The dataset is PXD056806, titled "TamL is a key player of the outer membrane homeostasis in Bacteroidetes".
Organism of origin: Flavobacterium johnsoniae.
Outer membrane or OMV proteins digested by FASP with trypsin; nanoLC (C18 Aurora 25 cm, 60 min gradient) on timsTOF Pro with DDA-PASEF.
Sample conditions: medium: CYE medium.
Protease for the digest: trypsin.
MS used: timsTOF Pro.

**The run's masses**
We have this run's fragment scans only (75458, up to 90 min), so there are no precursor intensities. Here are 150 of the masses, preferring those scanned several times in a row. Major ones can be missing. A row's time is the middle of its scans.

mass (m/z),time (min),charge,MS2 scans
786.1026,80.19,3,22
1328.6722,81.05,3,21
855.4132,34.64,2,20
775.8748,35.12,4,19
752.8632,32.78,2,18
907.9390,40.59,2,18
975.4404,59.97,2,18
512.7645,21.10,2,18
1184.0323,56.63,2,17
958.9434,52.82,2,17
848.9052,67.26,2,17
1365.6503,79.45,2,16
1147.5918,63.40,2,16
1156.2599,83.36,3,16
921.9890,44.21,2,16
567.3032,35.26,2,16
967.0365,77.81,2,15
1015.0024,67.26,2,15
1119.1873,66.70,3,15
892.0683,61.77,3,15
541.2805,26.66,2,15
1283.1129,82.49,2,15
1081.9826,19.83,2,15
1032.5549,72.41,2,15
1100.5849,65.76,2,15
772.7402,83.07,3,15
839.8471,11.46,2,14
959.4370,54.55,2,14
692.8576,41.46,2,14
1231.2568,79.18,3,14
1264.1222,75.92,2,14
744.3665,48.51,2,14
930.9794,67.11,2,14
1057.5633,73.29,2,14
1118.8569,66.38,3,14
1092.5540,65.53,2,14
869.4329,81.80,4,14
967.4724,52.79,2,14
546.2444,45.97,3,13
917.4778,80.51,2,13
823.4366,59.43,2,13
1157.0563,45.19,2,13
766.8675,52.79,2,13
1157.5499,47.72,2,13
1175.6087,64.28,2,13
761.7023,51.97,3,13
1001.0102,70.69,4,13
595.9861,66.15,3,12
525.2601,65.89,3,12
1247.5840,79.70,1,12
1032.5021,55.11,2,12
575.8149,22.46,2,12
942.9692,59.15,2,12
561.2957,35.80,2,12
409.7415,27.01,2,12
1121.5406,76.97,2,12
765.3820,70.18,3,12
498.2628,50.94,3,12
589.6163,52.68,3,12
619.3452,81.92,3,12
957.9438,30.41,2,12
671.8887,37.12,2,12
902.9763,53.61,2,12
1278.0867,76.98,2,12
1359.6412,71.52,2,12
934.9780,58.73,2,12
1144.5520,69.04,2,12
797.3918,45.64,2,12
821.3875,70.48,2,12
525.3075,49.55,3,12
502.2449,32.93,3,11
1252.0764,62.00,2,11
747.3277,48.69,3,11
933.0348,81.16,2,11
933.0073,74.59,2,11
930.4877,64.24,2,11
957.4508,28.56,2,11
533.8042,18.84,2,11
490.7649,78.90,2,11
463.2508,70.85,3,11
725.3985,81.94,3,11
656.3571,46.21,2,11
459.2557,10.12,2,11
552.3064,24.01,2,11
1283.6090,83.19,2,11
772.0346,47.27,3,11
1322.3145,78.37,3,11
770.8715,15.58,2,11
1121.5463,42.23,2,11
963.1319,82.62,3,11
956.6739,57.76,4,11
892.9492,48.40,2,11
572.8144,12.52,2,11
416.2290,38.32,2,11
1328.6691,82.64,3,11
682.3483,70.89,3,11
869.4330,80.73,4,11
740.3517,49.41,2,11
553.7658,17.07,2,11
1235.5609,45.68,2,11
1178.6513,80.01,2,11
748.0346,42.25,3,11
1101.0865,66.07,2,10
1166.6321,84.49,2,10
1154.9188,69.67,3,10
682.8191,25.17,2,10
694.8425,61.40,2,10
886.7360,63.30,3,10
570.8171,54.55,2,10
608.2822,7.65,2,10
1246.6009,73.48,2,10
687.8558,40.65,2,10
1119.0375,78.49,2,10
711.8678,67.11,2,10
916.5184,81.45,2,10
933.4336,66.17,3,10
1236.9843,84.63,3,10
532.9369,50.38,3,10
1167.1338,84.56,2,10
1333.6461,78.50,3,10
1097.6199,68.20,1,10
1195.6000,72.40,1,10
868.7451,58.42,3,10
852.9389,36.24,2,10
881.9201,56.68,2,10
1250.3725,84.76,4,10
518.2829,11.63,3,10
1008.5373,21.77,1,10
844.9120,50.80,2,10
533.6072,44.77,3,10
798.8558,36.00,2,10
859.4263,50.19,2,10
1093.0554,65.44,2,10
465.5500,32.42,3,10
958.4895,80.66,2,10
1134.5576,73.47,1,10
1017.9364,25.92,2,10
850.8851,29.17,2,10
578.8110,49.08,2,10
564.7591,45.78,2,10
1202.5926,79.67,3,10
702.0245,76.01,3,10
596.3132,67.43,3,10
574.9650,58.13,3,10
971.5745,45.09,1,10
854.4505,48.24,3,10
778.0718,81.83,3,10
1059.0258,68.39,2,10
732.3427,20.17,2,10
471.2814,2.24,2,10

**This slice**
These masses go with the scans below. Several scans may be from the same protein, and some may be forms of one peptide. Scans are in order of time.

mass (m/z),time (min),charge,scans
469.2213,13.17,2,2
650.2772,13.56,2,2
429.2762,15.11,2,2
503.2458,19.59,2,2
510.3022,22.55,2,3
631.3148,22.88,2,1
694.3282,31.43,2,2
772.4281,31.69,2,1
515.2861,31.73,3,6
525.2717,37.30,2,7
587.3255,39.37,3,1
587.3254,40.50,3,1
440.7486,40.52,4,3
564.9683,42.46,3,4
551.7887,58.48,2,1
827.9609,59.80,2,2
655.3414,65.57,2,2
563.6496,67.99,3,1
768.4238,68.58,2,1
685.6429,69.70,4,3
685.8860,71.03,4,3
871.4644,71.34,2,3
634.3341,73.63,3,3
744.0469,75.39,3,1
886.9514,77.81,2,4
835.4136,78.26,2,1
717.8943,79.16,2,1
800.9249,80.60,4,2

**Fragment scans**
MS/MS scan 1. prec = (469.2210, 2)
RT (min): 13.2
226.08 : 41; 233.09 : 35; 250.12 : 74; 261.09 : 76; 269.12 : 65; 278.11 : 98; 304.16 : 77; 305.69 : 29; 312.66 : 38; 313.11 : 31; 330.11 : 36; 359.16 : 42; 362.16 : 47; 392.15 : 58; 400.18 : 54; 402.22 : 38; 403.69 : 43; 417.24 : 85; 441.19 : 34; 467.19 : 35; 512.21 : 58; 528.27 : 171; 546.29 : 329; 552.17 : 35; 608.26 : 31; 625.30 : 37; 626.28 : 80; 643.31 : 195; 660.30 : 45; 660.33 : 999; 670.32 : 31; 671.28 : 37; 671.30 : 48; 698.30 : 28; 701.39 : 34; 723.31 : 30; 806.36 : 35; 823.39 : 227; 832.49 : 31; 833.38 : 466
Match: NYNEIER
Confidence: 99%
Other possibilities: nothing close
From: Outer membrane efflux protein (Fjoh_4485, A5FBD6)
Peak assignments:
y5	660.33
y4	546.29
y6	823.39
y5-NH3	643.31
y4-H2O	528.27
b2	278.11
y3	417.24
y2	304.16
b2-NH3	261.09
a2	250.12
b3	392.15
y6-NH3^2	403.69
y6-NH3	806.36

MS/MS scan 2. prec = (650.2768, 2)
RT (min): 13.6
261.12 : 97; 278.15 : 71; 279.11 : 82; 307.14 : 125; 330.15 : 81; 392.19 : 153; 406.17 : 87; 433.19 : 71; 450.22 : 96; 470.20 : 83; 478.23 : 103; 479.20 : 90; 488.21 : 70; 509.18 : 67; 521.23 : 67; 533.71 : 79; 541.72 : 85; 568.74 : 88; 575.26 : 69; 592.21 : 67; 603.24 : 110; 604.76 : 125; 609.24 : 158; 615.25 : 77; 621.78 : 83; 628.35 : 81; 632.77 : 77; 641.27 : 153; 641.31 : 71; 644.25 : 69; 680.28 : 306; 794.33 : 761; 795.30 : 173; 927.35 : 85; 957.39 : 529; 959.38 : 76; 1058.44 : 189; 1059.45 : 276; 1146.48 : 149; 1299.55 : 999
Match: GPSTYNAC[+57.0215]GNMK
Confidence: 99%
Other possibilities: nothing close
From: Hydrogenase (NiFe) small subunit HydA (Fjoh_3906, A5FD04)
Peak assignments:
y7	794.33
y8	957.39
y6	680.28
y9	1058.44
y5	609.24
y3	392.19
prec-H2O^2	641.27
b6-NH3	603.24
y2-NH3	261.12
y8^2	479.20
y2	278.15
b5-H2O	488.21
int YNAC[+57.0215]	509.18

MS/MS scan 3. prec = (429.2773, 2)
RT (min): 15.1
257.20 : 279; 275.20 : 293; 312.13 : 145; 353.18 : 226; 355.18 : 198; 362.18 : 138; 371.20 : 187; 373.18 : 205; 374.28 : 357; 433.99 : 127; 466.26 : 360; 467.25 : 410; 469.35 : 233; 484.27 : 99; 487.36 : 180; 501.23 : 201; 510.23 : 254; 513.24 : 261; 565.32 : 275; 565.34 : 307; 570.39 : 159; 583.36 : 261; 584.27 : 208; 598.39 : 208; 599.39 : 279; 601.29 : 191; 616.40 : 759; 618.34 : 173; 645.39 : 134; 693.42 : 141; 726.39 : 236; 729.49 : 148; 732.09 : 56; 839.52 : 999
Match: QLEIVKK
Confidence: 98%
Other possibilities: nothing close
From: Outer membrane efflux protein (Fjoh_4485, A5FBD6)
Peak assignments:
y5	616.40
b4-NH3	467.25
b4-H2O	466.26
y3	374.28
b5-H2O	565.34
y2	275.20
y2-H2O	257.20
y5-NH3	599.39
y4-H2O	469.35
b3-H2O	353.18
y5-H2O	598.39
y4	487.36
y6	729.49
b6-H2O	693.42
b4	484.27

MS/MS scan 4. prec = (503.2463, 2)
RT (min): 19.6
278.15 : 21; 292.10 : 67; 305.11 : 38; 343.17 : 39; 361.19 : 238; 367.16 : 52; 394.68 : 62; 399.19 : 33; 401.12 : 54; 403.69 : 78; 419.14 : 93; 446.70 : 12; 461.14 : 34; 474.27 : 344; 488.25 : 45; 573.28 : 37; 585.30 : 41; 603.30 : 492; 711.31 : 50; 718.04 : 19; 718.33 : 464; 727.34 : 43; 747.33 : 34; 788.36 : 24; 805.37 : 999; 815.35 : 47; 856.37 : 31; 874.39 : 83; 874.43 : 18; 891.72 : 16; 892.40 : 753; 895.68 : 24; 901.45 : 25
Match: unidentified

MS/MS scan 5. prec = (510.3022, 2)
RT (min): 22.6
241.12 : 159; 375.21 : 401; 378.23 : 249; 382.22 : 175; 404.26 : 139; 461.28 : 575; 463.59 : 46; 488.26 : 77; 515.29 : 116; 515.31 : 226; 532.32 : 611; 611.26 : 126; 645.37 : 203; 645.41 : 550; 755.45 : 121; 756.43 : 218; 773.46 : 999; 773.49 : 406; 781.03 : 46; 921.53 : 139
Match: VFQLAGTRK
Confidence: 99%
Other possibilities: nothing close
From: Outer membrane efflux protein (Fjoh_4485, A5FBD6)
Peak assignments:
y7	773.46
y5	532.32
y4	461.28
y6	645.41
b3	375.21
y7-H2O^2	378.23
y7-NH3	756.43
y3	404.26
y7-H2O	755.45
y5-NH3	515.29

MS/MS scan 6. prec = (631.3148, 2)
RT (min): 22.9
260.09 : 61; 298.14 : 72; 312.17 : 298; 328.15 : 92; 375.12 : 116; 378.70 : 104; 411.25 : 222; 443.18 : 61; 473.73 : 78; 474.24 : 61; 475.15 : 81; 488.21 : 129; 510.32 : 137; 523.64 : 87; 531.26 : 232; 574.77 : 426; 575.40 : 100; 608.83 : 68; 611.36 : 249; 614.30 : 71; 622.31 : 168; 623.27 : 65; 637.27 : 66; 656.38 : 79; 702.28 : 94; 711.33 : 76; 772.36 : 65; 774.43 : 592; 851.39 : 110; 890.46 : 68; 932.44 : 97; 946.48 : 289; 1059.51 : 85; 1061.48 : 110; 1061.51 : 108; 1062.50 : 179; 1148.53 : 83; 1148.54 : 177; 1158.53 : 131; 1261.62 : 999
Match: LSDGDYTVVHR
Confidence: 99%
Other possibilities: nothing close
From: GCN5-related N-acetyltransferase (Fjoh_4884, A5FA95)
Peak assignments:
prec	1261.62
y6	774.43
y10^2	574.77
y2	312.17
y8	946.48
y5	611.36
y9^2	531.26
y3	411.25
prec-H2O^2	622.31
y4	510.32
int SDGD	375.12
b8	851.39
y9	1061.51
b9-H2O	932.44
y10	1148.53
y8^2	473.73
b3-H2O	298.14
int SDG	260.09

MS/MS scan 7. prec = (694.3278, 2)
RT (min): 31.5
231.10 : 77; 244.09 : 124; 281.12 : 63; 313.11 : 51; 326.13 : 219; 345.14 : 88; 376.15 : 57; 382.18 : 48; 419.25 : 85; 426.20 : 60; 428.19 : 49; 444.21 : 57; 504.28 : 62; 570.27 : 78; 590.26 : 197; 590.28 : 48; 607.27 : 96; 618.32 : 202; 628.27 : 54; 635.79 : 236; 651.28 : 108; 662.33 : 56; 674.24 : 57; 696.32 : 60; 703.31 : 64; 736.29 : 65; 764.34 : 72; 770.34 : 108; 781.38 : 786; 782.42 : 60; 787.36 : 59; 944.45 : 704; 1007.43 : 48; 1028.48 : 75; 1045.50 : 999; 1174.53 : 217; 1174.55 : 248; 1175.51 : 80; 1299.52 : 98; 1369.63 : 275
Match: VNETYYNSIER
Confidence: 99%
Other possibilities: nothing close
From: Hydrogenase (NiFe) small subunit HydA (Fjoh_3906, A5FD04)
Peak assignments:
y8	1045.50
y6	781.38
y7	944.45
y10-H2O^2	635.79
b3-NH3	326.13
y9	1174.53
y5	618.32
b6	770.34
b5	607.27
int NET	345.14
int ET	231.10
y8-NH3	1028.48
b4-H2O	426.20
b4	444.21

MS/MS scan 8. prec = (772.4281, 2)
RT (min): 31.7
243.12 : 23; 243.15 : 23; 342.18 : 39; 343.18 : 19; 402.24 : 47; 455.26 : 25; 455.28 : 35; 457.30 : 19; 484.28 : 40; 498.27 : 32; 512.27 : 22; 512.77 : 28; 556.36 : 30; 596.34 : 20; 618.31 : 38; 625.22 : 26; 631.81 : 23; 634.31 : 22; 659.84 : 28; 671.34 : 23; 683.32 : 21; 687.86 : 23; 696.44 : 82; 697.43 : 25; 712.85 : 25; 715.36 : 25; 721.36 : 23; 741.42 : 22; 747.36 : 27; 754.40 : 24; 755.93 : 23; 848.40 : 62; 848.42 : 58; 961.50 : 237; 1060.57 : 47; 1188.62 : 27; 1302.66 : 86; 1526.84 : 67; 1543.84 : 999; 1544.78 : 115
Match: LKNQVITETDLNR
Confidence: 99%
Other possibilities: nothing close
From: Outer membrane efflux protein (Fjoh_4485, A5FBD6)
Peak assignments:
prec	1543.84
y8	961.50
y11	1302.66
b6	696.44
y7	848.40
y3	402.24
y9	1060.57
b4	484.28
int NQV	342.18
y5	618.31
y6	747.36
y10	1188.62
b8-NH3^2	455.26

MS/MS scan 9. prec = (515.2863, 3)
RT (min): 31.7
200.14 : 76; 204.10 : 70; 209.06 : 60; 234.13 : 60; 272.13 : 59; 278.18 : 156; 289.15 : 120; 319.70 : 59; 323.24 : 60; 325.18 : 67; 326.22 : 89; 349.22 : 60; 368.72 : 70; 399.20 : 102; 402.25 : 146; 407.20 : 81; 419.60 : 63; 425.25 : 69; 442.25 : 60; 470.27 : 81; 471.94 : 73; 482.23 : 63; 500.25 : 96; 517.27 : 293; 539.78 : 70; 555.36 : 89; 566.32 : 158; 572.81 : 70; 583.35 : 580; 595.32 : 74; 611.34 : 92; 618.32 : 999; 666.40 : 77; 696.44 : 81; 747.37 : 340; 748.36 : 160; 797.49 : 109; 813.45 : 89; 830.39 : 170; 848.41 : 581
The same neutral mass as scan 8, in a different charge state and at about the same time. The peaks in common include scan 8's b6, y3, y5, y6 and y7.
Match: LKNQVITETDLNR
Confidence: 99%
Other possibilities: nothing close
From: Outer membrane efflux protein (Fjoh_4485, A5FBD6)
Peak assignments:
y5	618.32
y7	848.41
b5	583.35
y6	747.37
y4	517.27
y7-H2O	830.39
b5-NH3	566.32
y3	402.25
b7	797.49
y4-NH3	500.25
a5	555.36
b6	696.44
b4-NH3^2	234.13
y2-NH3	272.13

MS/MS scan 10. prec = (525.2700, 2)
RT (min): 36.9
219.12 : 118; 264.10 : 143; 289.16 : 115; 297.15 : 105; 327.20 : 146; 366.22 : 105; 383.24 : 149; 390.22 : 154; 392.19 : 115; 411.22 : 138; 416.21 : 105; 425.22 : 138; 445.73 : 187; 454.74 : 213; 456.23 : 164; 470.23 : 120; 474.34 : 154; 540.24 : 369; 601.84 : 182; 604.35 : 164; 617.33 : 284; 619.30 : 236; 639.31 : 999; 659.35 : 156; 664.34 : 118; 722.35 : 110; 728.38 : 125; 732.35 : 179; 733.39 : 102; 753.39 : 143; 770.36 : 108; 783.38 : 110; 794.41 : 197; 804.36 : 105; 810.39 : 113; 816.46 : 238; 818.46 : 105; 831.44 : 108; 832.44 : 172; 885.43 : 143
Match: AFVDNITNR
Confidence: 99%
Other possibilities: nothing close
From: Probable ATP-binding protein YbiT (SAMN05444388_10387, A0A1M7DXQ5)
Peak assignments:
y5	617.33
y6	732.35
y3	390.22
b2	219.12
y2	289.16
y7	831.44
y7^2	416.21

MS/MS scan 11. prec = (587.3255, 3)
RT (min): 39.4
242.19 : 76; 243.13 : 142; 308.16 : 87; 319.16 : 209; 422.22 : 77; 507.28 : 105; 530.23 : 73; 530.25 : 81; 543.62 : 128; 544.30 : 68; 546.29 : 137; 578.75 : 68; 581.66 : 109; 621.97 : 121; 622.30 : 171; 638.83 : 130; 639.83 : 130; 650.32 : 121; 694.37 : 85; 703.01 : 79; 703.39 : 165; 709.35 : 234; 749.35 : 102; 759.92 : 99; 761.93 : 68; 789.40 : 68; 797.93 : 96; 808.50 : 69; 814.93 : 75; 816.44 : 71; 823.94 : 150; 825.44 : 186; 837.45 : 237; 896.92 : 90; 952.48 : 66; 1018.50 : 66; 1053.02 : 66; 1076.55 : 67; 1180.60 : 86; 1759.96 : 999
Match: IEIKPQVDKYNIN[+0.9840]GK
Confidence: 95%
Other possibilities: nothing close
From: Adenosylhomocysteinase (ahcY, A5FJK3)
Peak assignments:
prec	1759.96
y7	837.45
y6	709.35
y3	319.16
y14^2	823.94
b2	243.13
y5	546.29
y11^2	638.83
prec-NH3^3	581.66
y12-NH3^2	694.37
y14-H2O^2	814.93
b7	808.50
y8	952.48

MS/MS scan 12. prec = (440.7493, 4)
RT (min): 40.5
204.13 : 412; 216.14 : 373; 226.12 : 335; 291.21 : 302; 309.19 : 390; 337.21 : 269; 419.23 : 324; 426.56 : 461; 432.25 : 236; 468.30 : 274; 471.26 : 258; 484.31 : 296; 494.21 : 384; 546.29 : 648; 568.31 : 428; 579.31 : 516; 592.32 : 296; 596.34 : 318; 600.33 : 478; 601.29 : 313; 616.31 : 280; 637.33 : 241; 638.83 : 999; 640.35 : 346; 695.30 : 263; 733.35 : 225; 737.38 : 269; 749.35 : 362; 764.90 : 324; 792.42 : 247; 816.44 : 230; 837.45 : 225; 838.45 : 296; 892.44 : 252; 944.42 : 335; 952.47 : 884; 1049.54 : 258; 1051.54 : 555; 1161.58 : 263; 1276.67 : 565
The same neutral mass as scan 11, in a different charge state. The peaks in common include scan 11's y5, y7, y8 and y11^2.
Match: IEIKPQVDKYNIN[+0.9840]GK
Confidence: 50%
Other possibilities: nothing close
From: Adenosylhomocysteinase (ahcY, A5FJK3), if the peptide is right
Peak assignments:
y11^2	638.83
y8	952.47
y5	546.29
y11	1276.67
y9	1051.54
int PQVDK	568.31
y7^2	419.23
b4	484.31
y10-H2O	1161.58
y4	432.25
y7	837.45

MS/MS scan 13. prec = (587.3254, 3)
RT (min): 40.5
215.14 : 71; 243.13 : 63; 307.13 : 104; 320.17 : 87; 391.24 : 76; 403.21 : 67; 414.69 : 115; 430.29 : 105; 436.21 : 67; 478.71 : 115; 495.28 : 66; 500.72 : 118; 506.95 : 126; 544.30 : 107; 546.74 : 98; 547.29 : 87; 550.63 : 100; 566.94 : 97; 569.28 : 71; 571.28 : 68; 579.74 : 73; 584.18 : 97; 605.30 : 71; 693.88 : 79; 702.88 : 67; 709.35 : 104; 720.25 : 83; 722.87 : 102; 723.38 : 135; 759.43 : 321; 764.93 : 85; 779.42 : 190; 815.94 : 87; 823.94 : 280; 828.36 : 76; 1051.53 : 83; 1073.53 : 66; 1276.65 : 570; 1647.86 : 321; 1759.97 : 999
The same precursor as scan 11. Shared peaks include that scan's b2, y6 and y14^2.
Match: IEIKPQVDKYNIN[+0.9840]GK
Confidence: 65%
Other possibilities: IEIKPQVDKYN[+0.9840]INGK, 20%
From: Adenosylhomocysteinase (ahcY, A5FJK3)
Peak assignments for the first candidate:
prec	1759.97
y11	1276.65
y13^2	759.43
y14^2	823.94
y6	709.35
y9	1051.53
y12-H2O^2	693.88
a2	215.14
y12^2	702.88
b2	243.13

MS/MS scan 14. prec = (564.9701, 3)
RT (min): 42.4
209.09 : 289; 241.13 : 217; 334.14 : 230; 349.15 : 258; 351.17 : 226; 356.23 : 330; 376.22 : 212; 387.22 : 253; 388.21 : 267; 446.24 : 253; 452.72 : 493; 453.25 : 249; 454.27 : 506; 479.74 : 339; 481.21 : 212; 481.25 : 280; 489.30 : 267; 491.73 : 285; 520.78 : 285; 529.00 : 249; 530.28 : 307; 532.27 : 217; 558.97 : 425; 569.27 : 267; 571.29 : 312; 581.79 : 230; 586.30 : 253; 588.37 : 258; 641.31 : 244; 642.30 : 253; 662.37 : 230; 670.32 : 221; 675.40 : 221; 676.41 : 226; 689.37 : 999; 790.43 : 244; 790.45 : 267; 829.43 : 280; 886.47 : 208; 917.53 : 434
Match: NKIDFASQNSVLTQK
Confidence: 90%
Other possibilities: nothing close
From: Outer membrane efflux protein (Fjoh_4485, A5FBD6)
Peak assignments:
b6	689.37
prec-H2O^3	558.97
b3	356.23
y4	489.30
y5	588.37
b4-H2O	453.25
int DFA	334.14
y6	675.40
y3	376.22

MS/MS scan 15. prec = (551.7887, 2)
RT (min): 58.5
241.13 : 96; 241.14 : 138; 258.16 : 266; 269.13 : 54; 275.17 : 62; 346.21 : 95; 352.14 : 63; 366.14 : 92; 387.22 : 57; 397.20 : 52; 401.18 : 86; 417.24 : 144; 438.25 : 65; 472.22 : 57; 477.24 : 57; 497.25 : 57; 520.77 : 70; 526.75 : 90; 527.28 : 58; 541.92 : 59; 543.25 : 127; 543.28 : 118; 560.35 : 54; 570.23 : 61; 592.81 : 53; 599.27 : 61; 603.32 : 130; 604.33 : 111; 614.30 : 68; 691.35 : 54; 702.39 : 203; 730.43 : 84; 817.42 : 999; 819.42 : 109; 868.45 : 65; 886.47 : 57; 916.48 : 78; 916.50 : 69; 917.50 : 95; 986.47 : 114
Match: WVDVWAAQK
Confidence: 99%
Other possibilities: nothing close
From: Outer membrane efflux protein (Fjoh_4485, A5FBD6)
Peak assignments:
y7	817.42
a2	258.16
y6	702.39
y4	417.24
y5	603.32
prec-NH3^2	543.28
y3	346.21
b3	401.18
y8	916.48
y2	275.17
int DVWA	472.22

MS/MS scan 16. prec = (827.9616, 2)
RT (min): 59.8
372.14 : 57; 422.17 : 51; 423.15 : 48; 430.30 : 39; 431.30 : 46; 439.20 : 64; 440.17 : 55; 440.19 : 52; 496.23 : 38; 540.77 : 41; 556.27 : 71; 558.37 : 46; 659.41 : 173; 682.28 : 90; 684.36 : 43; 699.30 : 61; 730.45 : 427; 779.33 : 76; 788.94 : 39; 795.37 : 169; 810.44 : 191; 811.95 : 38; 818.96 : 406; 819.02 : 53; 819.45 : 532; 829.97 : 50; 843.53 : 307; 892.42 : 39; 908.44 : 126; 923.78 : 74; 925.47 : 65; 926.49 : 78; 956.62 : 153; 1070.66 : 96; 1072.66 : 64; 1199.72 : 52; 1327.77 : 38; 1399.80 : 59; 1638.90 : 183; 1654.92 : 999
Match: QQAEQNLIATQGLIK
Confidence: 99%
Other possibilities: nothing close
From: Outer membrane efflux protein (Fjoh_4485, A5FBD6)
Peak assignments:
prec	1654.92
prec-NH3^2	819.45
y7	730.45
prec-H2O^2	818.96
y8	843.53
y6	659.41
b7-NH3	795.37
y9	956.62
b8-NH3	908.44
y10	1070.66
b6-NH3	682.28
b8	925.47
b4-H2O	439.20
b6	699.30
b4-NH3	440.17
y5	558.37
y4	430.30
y12	1327.77

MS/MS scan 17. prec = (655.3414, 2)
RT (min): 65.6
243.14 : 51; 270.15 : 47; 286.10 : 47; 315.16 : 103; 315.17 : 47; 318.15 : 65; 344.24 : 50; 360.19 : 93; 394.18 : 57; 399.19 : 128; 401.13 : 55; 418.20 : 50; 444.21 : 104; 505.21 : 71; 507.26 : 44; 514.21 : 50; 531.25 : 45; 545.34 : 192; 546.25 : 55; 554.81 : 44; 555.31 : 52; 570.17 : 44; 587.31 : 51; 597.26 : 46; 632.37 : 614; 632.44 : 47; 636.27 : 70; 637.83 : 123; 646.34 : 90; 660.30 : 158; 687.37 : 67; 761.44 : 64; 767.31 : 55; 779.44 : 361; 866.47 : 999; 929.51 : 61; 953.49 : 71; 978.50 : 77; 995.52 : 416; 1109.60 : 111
Match: SNLESFSALVSR
Confidence: 99%
Other possibilities: nothing close
From: Outer membrane efflux protein (Fjoh_4485, A5FBD6)
Peak assignments:
y8	866.47
y6	632.37
y9	995.52
y7	779.44
y5	545.34
b6-H2O	660.30
b4	444.21
prec-H2O^2	646.34
y9-NH3	978.50
y7-H2O	761.44
y10^2 isotope	555.31
int LE	243.14
b5-NH3	514.21
b3	315.17
b5	531.25
y10^2	554.81

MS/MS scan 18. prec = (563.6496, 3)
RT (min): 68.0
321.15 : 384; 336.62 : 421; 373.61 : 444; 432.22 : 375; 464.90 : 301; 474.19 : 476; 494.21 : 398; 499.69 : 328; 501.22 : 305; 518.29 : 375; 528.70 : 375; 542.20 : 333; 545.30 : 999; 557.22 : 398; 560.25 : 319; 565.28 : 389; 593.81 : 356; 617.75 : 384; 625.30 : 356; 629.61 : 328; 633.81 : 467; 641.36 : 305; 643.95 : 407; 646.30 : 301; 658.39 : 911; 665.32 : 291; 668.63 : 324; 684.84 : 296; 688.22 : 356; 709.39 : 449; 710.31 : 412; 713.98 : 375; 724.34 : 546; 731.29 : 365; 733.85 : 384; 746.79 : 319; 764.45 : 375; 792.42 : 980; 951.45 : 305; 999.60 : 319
Match: YNINGKDIIILAEGR
Confidence: 90%
Other possibilities: nothing close
From: Adenosylhomocysteinase (ahcY, A5FJK3)
Peak assignments:
y5	545.30
y6	658.39
y4	432.22
y9	999.60
y6-NH3	641.36

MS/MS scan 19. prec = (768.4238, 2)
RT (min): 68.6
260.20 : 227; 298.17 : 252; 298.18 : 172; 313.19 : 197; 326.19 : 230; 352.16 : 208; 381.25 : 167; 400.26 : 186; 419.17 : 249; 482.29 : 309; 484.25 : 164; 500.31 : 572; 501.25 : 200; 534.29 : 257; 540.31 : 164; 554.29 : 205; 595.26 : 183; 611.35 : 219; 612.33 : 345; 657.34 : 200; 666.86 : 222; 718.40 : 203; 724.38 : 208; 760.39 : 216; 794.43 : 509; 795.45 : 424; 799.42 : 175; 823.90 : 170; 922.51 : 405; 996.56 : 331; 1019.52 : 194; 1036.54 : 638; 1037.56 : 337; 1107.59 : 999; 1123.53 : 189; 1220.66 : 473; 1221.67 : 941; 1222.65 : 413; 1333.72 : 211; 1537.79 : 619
Match: TTLLANQYTLEIR
Confidence: 99%
Other possibilities: nothing close
From: Outer membrane efflux protein (Fjoh_4485, A5FBD6)
Peak assignments:
y9	1107.59
y8	1036.54
b5	500.31
y6	794.43
y10	1220.66
y7	922.51
b5-H2O	482.29
y11	1333.72
b7-H2O	724.38
y9^2	554.29
y8-NH3	1019.52
b3-H2O	298.18

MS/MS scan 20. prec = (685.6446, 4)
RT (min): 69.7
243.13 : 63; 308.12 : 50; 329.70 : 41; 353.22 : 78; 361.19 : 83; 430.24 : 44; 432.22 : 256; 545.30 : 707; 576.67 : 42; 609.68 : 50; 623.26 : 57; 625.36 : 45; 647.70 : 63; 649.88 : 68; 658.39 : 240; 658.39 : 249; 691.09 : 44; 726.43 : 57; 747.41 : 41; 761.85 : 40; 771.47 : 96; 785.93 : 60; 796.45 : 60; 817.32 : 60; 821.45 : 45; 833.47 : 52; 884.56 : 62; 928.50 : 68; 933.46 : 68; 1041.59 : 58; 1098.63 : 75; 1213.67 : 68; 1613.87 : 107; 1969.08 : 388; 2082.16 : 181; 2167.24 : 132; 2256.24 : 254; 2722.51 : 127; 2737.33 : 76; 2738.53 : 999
Relative to scan 18, the neutral mass is about 1050.62 Da heavier. Shared peaks include that scan's y4, y5 and y6.
Match: IEIKPQVDKYNINGKDIIILAEGR
Confidence: 90%
Other possibilities: nothing close
From: Adenosylhomocysteinase (ahcY, A5FJK3)
Peak assignments:
y5	545.30
b17	1969.08
y4	432.22
y20	2256.24
y6	658.39
b18	2082.16
y7	771.47
y3	361.19
b16^2	928.50
y12^2	649.88
b2	243.13
y8	884.56
b18^2	1041.59
y6^2	329.70

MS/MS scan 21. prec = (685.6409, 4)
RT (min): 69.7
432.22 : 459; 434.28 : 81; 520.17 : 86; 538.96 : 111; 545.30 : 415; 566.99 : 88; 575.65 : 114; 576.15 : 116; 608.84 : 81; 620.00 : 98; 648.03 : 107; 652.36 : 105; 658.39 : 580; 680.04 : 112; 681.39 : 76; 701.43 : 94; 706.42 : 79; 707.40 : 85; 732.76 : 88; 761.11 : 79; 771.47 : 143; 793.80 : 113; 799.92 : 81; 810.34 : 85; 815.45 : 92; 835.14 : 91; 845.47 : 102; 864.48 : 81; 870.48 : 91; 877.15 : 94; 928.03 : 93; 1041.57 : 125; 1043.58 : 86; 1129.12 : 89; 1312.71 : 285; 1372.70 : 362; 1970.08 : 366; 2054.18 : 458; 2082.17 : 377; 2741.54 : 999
The same precursor as scan 20 and at about the same time. The peaks in common include that scan's b18, b18^2, y4, y5, y6 and y7.
Match: IEIKPQVDKYNINGKDIIILAEGR
Confidence: 90%
Other possibilities: nothing close
From: Adenosylhomocysteinase (ahcY, A5FJK3)
Peak assignments:
y6	658.39
y4	432.22
a18	2054.18
y5	545.30
b18	2082.17
y7	771.47
b18^2	1041.57
b21^3	793.80
y8-NH3^2	434.28
y13^2	706.42
prec-NH3^4	681.39

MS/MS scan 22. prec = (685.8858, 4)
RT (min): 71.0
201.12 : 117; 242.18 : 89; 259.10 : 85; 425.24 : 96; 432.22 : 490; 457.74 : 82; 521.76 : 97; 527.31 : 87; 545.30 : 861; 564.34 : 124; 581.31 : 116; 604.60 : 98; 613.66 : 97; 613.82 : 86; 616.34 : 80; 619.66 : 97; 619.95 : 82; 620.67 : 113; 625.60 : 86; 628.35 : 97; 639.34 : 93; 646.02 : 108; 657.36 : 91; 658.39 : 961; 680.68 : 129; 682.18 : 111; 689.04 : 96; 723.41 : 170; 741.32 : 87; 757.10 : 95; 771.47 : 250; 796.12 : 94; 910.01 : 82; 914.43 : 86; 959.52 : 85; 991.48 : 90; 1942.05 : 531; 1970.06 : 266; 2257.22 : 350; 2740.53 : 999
Compared with scan 20, the neutral mass is about 0.96 Da heavier. The peaks in common include that scan's y4, y5, y6 and y7. Shifted by that mass: that scan's b17 to 1970.06, y20 to 2257.22.
Match: IEIKPQVDKYNIN[+0.9840]GKDIIILAEGR
Confidence: 65%
Other possibilities: IEIKPQVDKYN[+0.9840]INGKDIIILAEGR, 15%; IEIKPQ[+0.9840]VDKYNINGKDIIILAEGR, 10%
From: Adenosylhomocysteinase (ahcY, A5FJK3)
Peak assignments for the first candidate:
prec	2740.53
y6	658.39
y5	545.30
a17	1942.05
y4	432.22
y20	2257.22
b17	1970.06
y7	771.47
y10^2	564.34
b15^3	581.31
b16^3	619.66
b17^3	657.36
int IK	242.18

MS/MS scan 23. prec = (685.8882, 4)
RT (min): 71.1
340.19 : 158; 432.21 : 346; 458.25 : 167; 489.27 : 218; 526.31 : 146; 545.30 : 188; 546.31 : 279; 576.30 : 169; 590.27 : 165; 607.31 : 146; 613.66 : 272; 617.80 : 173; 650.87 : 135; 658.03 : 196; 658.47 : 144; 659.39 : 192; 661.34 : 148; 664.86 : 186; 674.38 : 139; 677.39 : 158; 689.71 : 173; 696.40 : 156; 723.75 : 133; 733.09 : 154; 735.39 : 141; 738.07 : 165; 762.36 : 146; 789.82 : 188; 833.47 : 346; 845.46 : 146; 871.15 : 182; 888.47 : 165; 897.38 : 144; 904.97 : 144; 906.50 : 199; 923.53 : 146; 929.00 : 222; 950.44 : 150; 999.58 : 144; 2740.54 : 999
Match: IEIKPQVDKYNIN[+0.9840]GKDIIILAEGR
Confidence: 80%
Other possibilities: nothing close
From: Adenosylhomocysteinase (ahcY, A5FJK3), if the peptide is right
Peak assignments:
prec	2740.54
y22^3	833.47
b16^2	929.00
y5	545.30
b11^2	664.86
b9^2	526.31
y15^2	845.46
y9	999.58

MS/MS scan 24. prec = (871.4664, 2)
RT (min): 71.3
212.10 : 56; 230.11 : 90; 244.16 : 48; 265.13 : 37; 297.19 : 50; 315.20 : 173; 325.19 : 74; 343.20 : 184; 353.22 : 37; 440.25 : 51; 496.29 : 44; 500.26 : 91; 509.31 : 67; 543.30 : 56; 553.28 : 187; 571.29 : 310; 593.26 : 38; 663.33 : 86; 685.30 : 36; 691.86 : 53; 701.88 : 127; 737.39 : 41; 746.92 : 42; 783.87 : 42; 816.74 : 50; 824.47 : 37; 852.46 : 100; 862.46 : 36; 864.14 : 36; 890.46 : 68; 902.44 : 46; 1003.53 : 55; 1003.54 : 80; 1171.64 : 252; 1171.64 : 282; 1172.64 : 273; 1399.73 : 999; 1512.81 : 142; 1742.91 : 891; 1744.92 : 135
Match: AGTLPMPAININDSVTK
Confidence: 90%
Other possibilities: nothing close
From: Adenosylhomocysteinase (ahcY, A5FJK3)
Peak assignments:
y13	1399.73
b6	571.29
y11 isotope	1172.64
y11	1171.64
b6-H2O	553.28
b4	343.20
a4	315.20
y14	1512.81
b9	852.46
b3	230.11
y6	663.33
y9	1003.54
b4-H2O	325.19
y8	890.46
int PAINI	509.31
b3-H2O	212.10
a6	543.30
y13-NH3^2	691.86
b5	440.25
a9	824.47
prec-H2O^2	862.46

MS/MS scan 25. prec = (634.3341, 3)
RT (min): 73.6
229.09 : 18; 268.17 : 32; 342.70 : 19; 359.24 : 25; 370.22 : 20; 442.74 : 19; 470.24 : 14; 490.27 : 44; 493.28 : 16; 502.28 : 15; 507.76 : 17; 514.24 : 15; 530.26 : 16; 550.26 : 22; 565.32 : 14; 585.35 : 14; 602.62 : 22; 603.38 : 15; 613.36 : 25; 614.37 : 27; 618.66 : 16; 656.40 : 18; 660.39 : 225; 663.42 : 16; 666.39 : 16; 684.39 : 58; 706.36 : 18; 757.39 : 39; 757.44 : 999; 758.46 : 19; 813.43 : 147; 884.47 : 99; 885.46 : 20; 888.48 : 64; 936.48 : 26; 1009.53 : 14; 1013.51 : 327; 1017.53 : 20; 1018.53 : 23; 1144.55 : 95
Match: KEIELAEAEMPGLMALR
Confidence: 99%
Other possibilities: nothing close
From: Adenosylhomocysteinase (ahcY, A5FJK3)
Peak assignments:
y7	757.44
b9	1013.51
y6	660.39
b7	813.43
b8	884.47
b10	1144.55
y8	888.48
b6	684.39
y4	490.27
int PGL	268.17
y3	359.24
b5	613.36
y9 isotope	1018.53
y9	1017.53
b6^2	342.70
b8^2	442.74
b13^2	706.36
a6	656.40
b6-H2O	666.39
y5	603.38
int PGLMA	470.24

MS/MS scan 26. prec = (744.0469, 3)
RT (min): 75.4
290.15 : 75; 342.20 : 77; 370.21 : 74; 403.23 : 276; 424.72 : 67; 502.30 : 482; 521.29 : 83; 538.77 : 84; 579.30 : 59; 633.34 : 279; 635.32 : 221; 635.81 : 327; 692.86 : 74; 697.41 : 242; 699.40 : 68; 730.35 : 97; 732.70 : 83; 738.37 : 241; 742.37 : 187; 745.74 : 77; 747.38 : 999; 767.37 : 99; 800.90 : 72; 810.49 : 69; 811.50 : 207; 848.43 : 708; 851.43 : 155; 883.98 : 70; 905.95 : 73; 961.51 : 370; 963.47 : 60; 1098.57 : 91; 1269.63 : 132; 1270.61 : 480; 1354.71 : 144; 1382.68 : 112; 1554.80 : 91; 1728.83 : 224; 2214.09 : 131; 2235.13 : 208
Match: KPLNMILDDGGDLTNMVIDR
Confidence: 99%
Other possibilities: nothing close
From: Adenosylhomocysteinase (ahcY, A5FJK3)
Peak assignments:
y6	747.38
y7	848.43
y4	502.30
y8	961.51
y5	633.34
y3	403.23
b6	697.41
prec-NH3^3	738.37
b16	1728.83
b12^2	635.32
b14^2	742.37
a13	1354.71
b12	1269.63
b13	1382.68
y14^2	767.37
y6-NH3	730.35
y9^2	538.77
int ILD	342.20
y2	290.15
b17-NH3^2	905.95
b7	810.49
y7^2	424.72

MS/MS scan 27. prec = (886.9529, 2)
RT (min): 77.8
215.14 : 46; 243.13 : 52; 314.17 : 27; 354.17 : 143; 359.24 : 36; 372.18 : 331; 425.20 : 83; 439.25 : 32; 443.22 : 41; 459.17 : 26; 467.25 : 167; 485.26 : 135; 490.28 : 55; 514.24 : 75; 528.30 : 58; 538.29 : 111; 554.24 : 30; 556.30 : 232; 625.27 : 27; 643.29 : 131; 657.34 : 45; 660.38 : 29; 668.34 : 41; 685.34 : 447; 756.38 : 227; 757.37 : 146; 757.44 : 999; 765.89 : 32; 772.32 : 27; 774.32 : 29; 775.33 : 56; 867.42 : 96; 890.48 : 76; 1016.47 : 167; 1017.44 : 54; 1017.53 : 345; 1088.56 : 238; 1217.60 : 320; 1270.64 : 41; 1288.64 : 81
Against scan 25, the neutral mass is about 128.09 Da lighter. Shared peaks include scan 25's y3, y4, y6, y7 and y9. Shifted by that mass: that scan's b6 to 556.30 (b5 here), b7 to 685.34 (b6 here), b8 to 756.38 (b7 here), b10 to 1016.47 (b9 here).
Match: EIELAEAEMPGLMALR
Confidence: 99%
Other possibilities: nothing close
From: Adenosylhomocysteinase (ahcY, A5FJK3)
Peak assignments:
y7	757.44
b6	685.34
y9	1017.53
b3	372.18
y11	1217.60
y10	1088.56
b5	556.30
b7	756.38
b4-H2O	467.25
b9	1016.47
y14-NH3^2	757.37
b3-H2O	354.17
b4	485.26
b5-H2O	538.29
b8-H2O	867.42
y12	1288.64
a5	528.30
y4	490.28
b2	243.13
a2	215.14
a6	657.34
y12-H2O	1270.64
y3	359.24
y14^2	765.89
y6	660.38
int ELA	314.17

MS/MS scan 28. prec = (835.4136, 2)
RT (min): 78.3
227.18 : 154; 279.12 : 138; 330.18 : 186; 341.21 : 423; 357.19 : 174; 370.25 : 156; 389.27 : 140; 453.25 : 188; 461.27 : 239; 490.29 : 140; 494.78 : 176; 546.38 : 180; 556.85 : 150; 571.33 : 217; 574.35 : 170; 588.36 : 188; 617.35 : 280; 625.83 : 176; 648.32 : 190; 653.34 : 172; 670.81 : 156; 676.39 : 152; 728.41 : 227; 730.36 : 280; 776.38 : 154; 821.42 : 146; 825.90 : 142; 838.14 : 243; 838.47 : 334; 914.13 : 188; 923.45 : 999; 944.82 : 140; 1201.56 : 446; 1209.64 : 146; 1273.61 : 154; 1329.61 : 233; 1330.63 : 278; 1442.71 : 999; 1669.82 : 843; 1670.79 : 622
Match: NILGAFMFQGDDITK
Confidence: 90%
Other possibilities: nothing close
From: Probable ATP-binding protein YbiT (SAMN05444388_10387, A0A1M7DXQ5)
Peak assignments:
y8	923.45
y13	1442.71
prec	1669.82
y10	1201.56
b3	341.21
b7-NH3	730.36
y12	1329.61
y6	648.32
y7	776.38

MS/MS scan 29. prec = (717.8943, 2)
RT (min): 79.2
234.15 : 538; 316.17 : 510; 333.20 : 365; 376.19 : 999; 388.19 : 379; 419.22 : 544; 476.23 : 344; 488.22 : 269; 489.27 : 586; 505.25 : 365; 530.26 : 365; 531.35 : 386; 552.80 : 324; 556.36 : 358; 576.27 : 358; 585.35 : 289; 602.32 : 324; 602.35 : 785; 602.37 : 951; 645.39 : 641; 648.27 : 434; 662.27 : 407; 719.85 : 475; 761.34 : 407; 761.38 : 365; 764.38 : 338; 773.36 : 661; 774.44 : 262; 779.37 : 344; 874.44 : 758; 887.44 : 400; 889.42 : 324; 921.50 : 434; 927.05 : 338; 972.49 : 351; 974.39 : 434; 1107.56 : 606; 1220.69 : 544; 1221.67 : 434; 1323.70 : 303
Match: ITLADFENIIASK
Confidence: 99%
Other possibilities: nothing close
From: tRNA pseudouridine synthase A (truA, A5FAV0)
Peak assignments:
y6	645.39
y10	1107.56
y2	234.15
y8	921.50
y5	531.35
y11-NH3^2	602.32
y7	774.44

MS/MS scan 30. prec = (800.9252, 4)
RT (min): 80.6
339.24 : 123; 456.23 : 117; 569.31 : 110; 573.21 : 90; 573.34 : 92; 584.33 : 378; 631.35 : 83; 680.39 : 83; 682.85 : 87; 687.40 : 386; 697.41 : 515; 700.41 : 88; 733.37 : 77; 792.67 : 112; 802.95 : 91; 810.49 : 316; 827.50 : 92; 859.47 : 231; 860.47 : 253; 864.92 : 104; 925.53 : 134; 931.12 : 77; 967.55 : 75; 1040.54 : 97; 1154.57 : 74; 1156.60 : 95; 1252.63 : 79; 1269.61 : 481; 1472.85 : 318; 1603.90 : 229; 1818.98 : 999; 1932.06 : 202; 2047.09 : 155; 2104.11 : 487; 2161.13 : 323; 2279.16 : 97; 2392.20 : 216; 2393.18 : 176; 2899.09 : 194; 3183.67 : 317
Against scan 26, this peptide measures about 970.55 Da heavier. Recurring here: that scan's b6, b7 and b12. Moved by the same mass, divided by the ion's charge: that scan's y4 to 1472.85 (y13 here), y5 to 1603.90 (y14 here), y7 to 1818.98 (y16 here), y8 to 1932.06 (y17 here), y14^2 to 1252.63 (y23^2 here).
Match: KPLNMILDDGGDLTNMVIDRYPELVAGIK
Confidence: 99%
Other possibilities: nothing close
From: Adenosylhomocysteinase (ahcY, A5FJK3)
Peak assignments:
y16	1818.98
b6	697.41
y19	2104.11
b12	1269.61
y12^2	687.40
b5	584.33
y20	2161.13
y13	1472.85
b7	810.49
y15^2	859.47
y14	1603.90
y17	1932.06
y18	2047.09
b8	925.53
b3	339.24
int PLNM	456.23
b16^2	864.92
b9	1040.54
y10^2	573.34
b13-H2O^2	682.85
b6-NH3	680.39
y23^2	1252.63
b14-H2O^2	733.37
b11	1154.57

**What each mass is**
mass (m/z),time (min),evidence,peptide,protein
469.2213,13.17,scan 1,NYNEIER,Outer membrane efflux protein (A5FBD6)
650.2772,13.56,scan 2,GPSTYNAC[+57.0215]GNMK,Hydrogenase (NiFe) small subunit HydA (A5FD04)
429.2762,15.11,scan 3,QLEIVKK,Outer membrane efflux protein (A5FBD6)
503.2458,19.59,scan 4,unknown,-
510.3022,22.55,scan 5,VFQLAGTRK,Outer membrane efflux protein (A5FBD6)
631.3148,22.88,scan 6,LSDGDYTVVHR,GCN5-related N-acetyltransferase (A5FA95)
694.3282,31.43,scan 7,VNETYYNSIER,Hydrogenase (NiFe) small subunit HydA (A5FD04)
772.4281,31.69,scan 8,LKNQVITETDLNR,Outer membrane efflux protein (A5FBD6)
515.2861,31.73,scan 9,LKNQVITETDLNR,Outer membrane efflux protein (A5FBD6)
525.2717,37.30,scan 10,AFVDNITNR,Probable ATP-binding protein YbiT (A0A1M7DXQ5)
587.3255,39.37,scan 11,IEIKPQVDKYNIN[+0.9840]GK,ahcY
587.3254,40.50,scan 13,IEIKPQVDKYNIN[+0.9840]GK (site uncertain),ahcY
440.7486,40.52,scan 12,IEIKPQVDKYNIN[+0.9840]GK (uncertain),"ahcY, if the peptide is right"
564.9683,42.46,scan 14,NKIDFASQNSVLTQK,Outer membrane efflux protein (A5FBD6)
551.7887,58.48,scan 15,WVDVWAAQK,Outer membrane efflux protein (A5FBD6)
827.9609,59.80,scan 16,QQAEQNLIATQGLIK,Outer membrane efflux protein (A5FBD6)
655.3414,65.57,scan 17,SNLESFSALVSR,Outer membrane efflux protein (A5FBD6)
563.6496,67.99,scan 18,YNINGKDIIILAEGR,ahcY
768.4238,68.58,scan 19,TTLLANQYTLEIR,Outer membrane efflux protein (A5FBD6)
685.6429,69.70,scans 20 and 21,IEIKPQVDKYNINGKDIIILAEGR,ahcY
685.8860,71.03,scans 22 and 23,IEIKPQVDKYNIN[+0.9840]GKDIIILAEGR (uncertain),"ahcY, if the peptide is right"
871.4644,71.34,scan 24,AGTLPMPAININDSVTK,ahcY
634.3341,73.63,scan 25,KEIELAEAEMPGLMALR,ahcY
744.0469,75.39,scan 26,KPLNMILDDGGDLTNMVIDR,ahcY
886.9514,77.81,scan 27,EIELAEAEMPGLMALR,ahcY
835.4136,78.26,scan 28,NILGAFMFQGDDITK,Probable ATP-binding protein YbiT (A0A1M7DXQ5)
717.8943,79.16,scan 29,ITLADFENIIASK,truA
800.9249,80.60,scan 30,KPLNMILDDGGDLTNMVIDRYPELVAGIK,ahcY

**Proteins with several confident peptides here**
- Scans 1, 3, 5, 8, 9, 14, 15, 16, 17 and 19: 9 peptides of Outer membrane efflux protein (Fjoh_4485, A5FBD6). These scans cover residues 100-130, 140-155, 171-196, 315-329 and 344-355 of its 417 residues.
- Scans 2 and 7: 2 peptides of Hydrogenase (NiFe) small subunit HydA (Fjoh_3906, A5FD04). These scans cover residues 7-17 and 272-283 of its 375 residues.
- Scans 10 and 28: 2 peptides of Probable ATP-binding protein YbiT (SAMN05444388_10387, A0A1M7DXQ5). These scans cover residues 221-229 and 427-441 of its 544 residues.
- Scans 11, 13, 18, 20, 21, 22, 24, 25, 26, 27 and 30: 8 peptides of Adenosylhomocysteinase (ahcY, A5FJK3). These scans cover residues 24-40, 129-157, 176-192 and 326-349 of its 438 residues. Scans 12 and 23 may belong here too.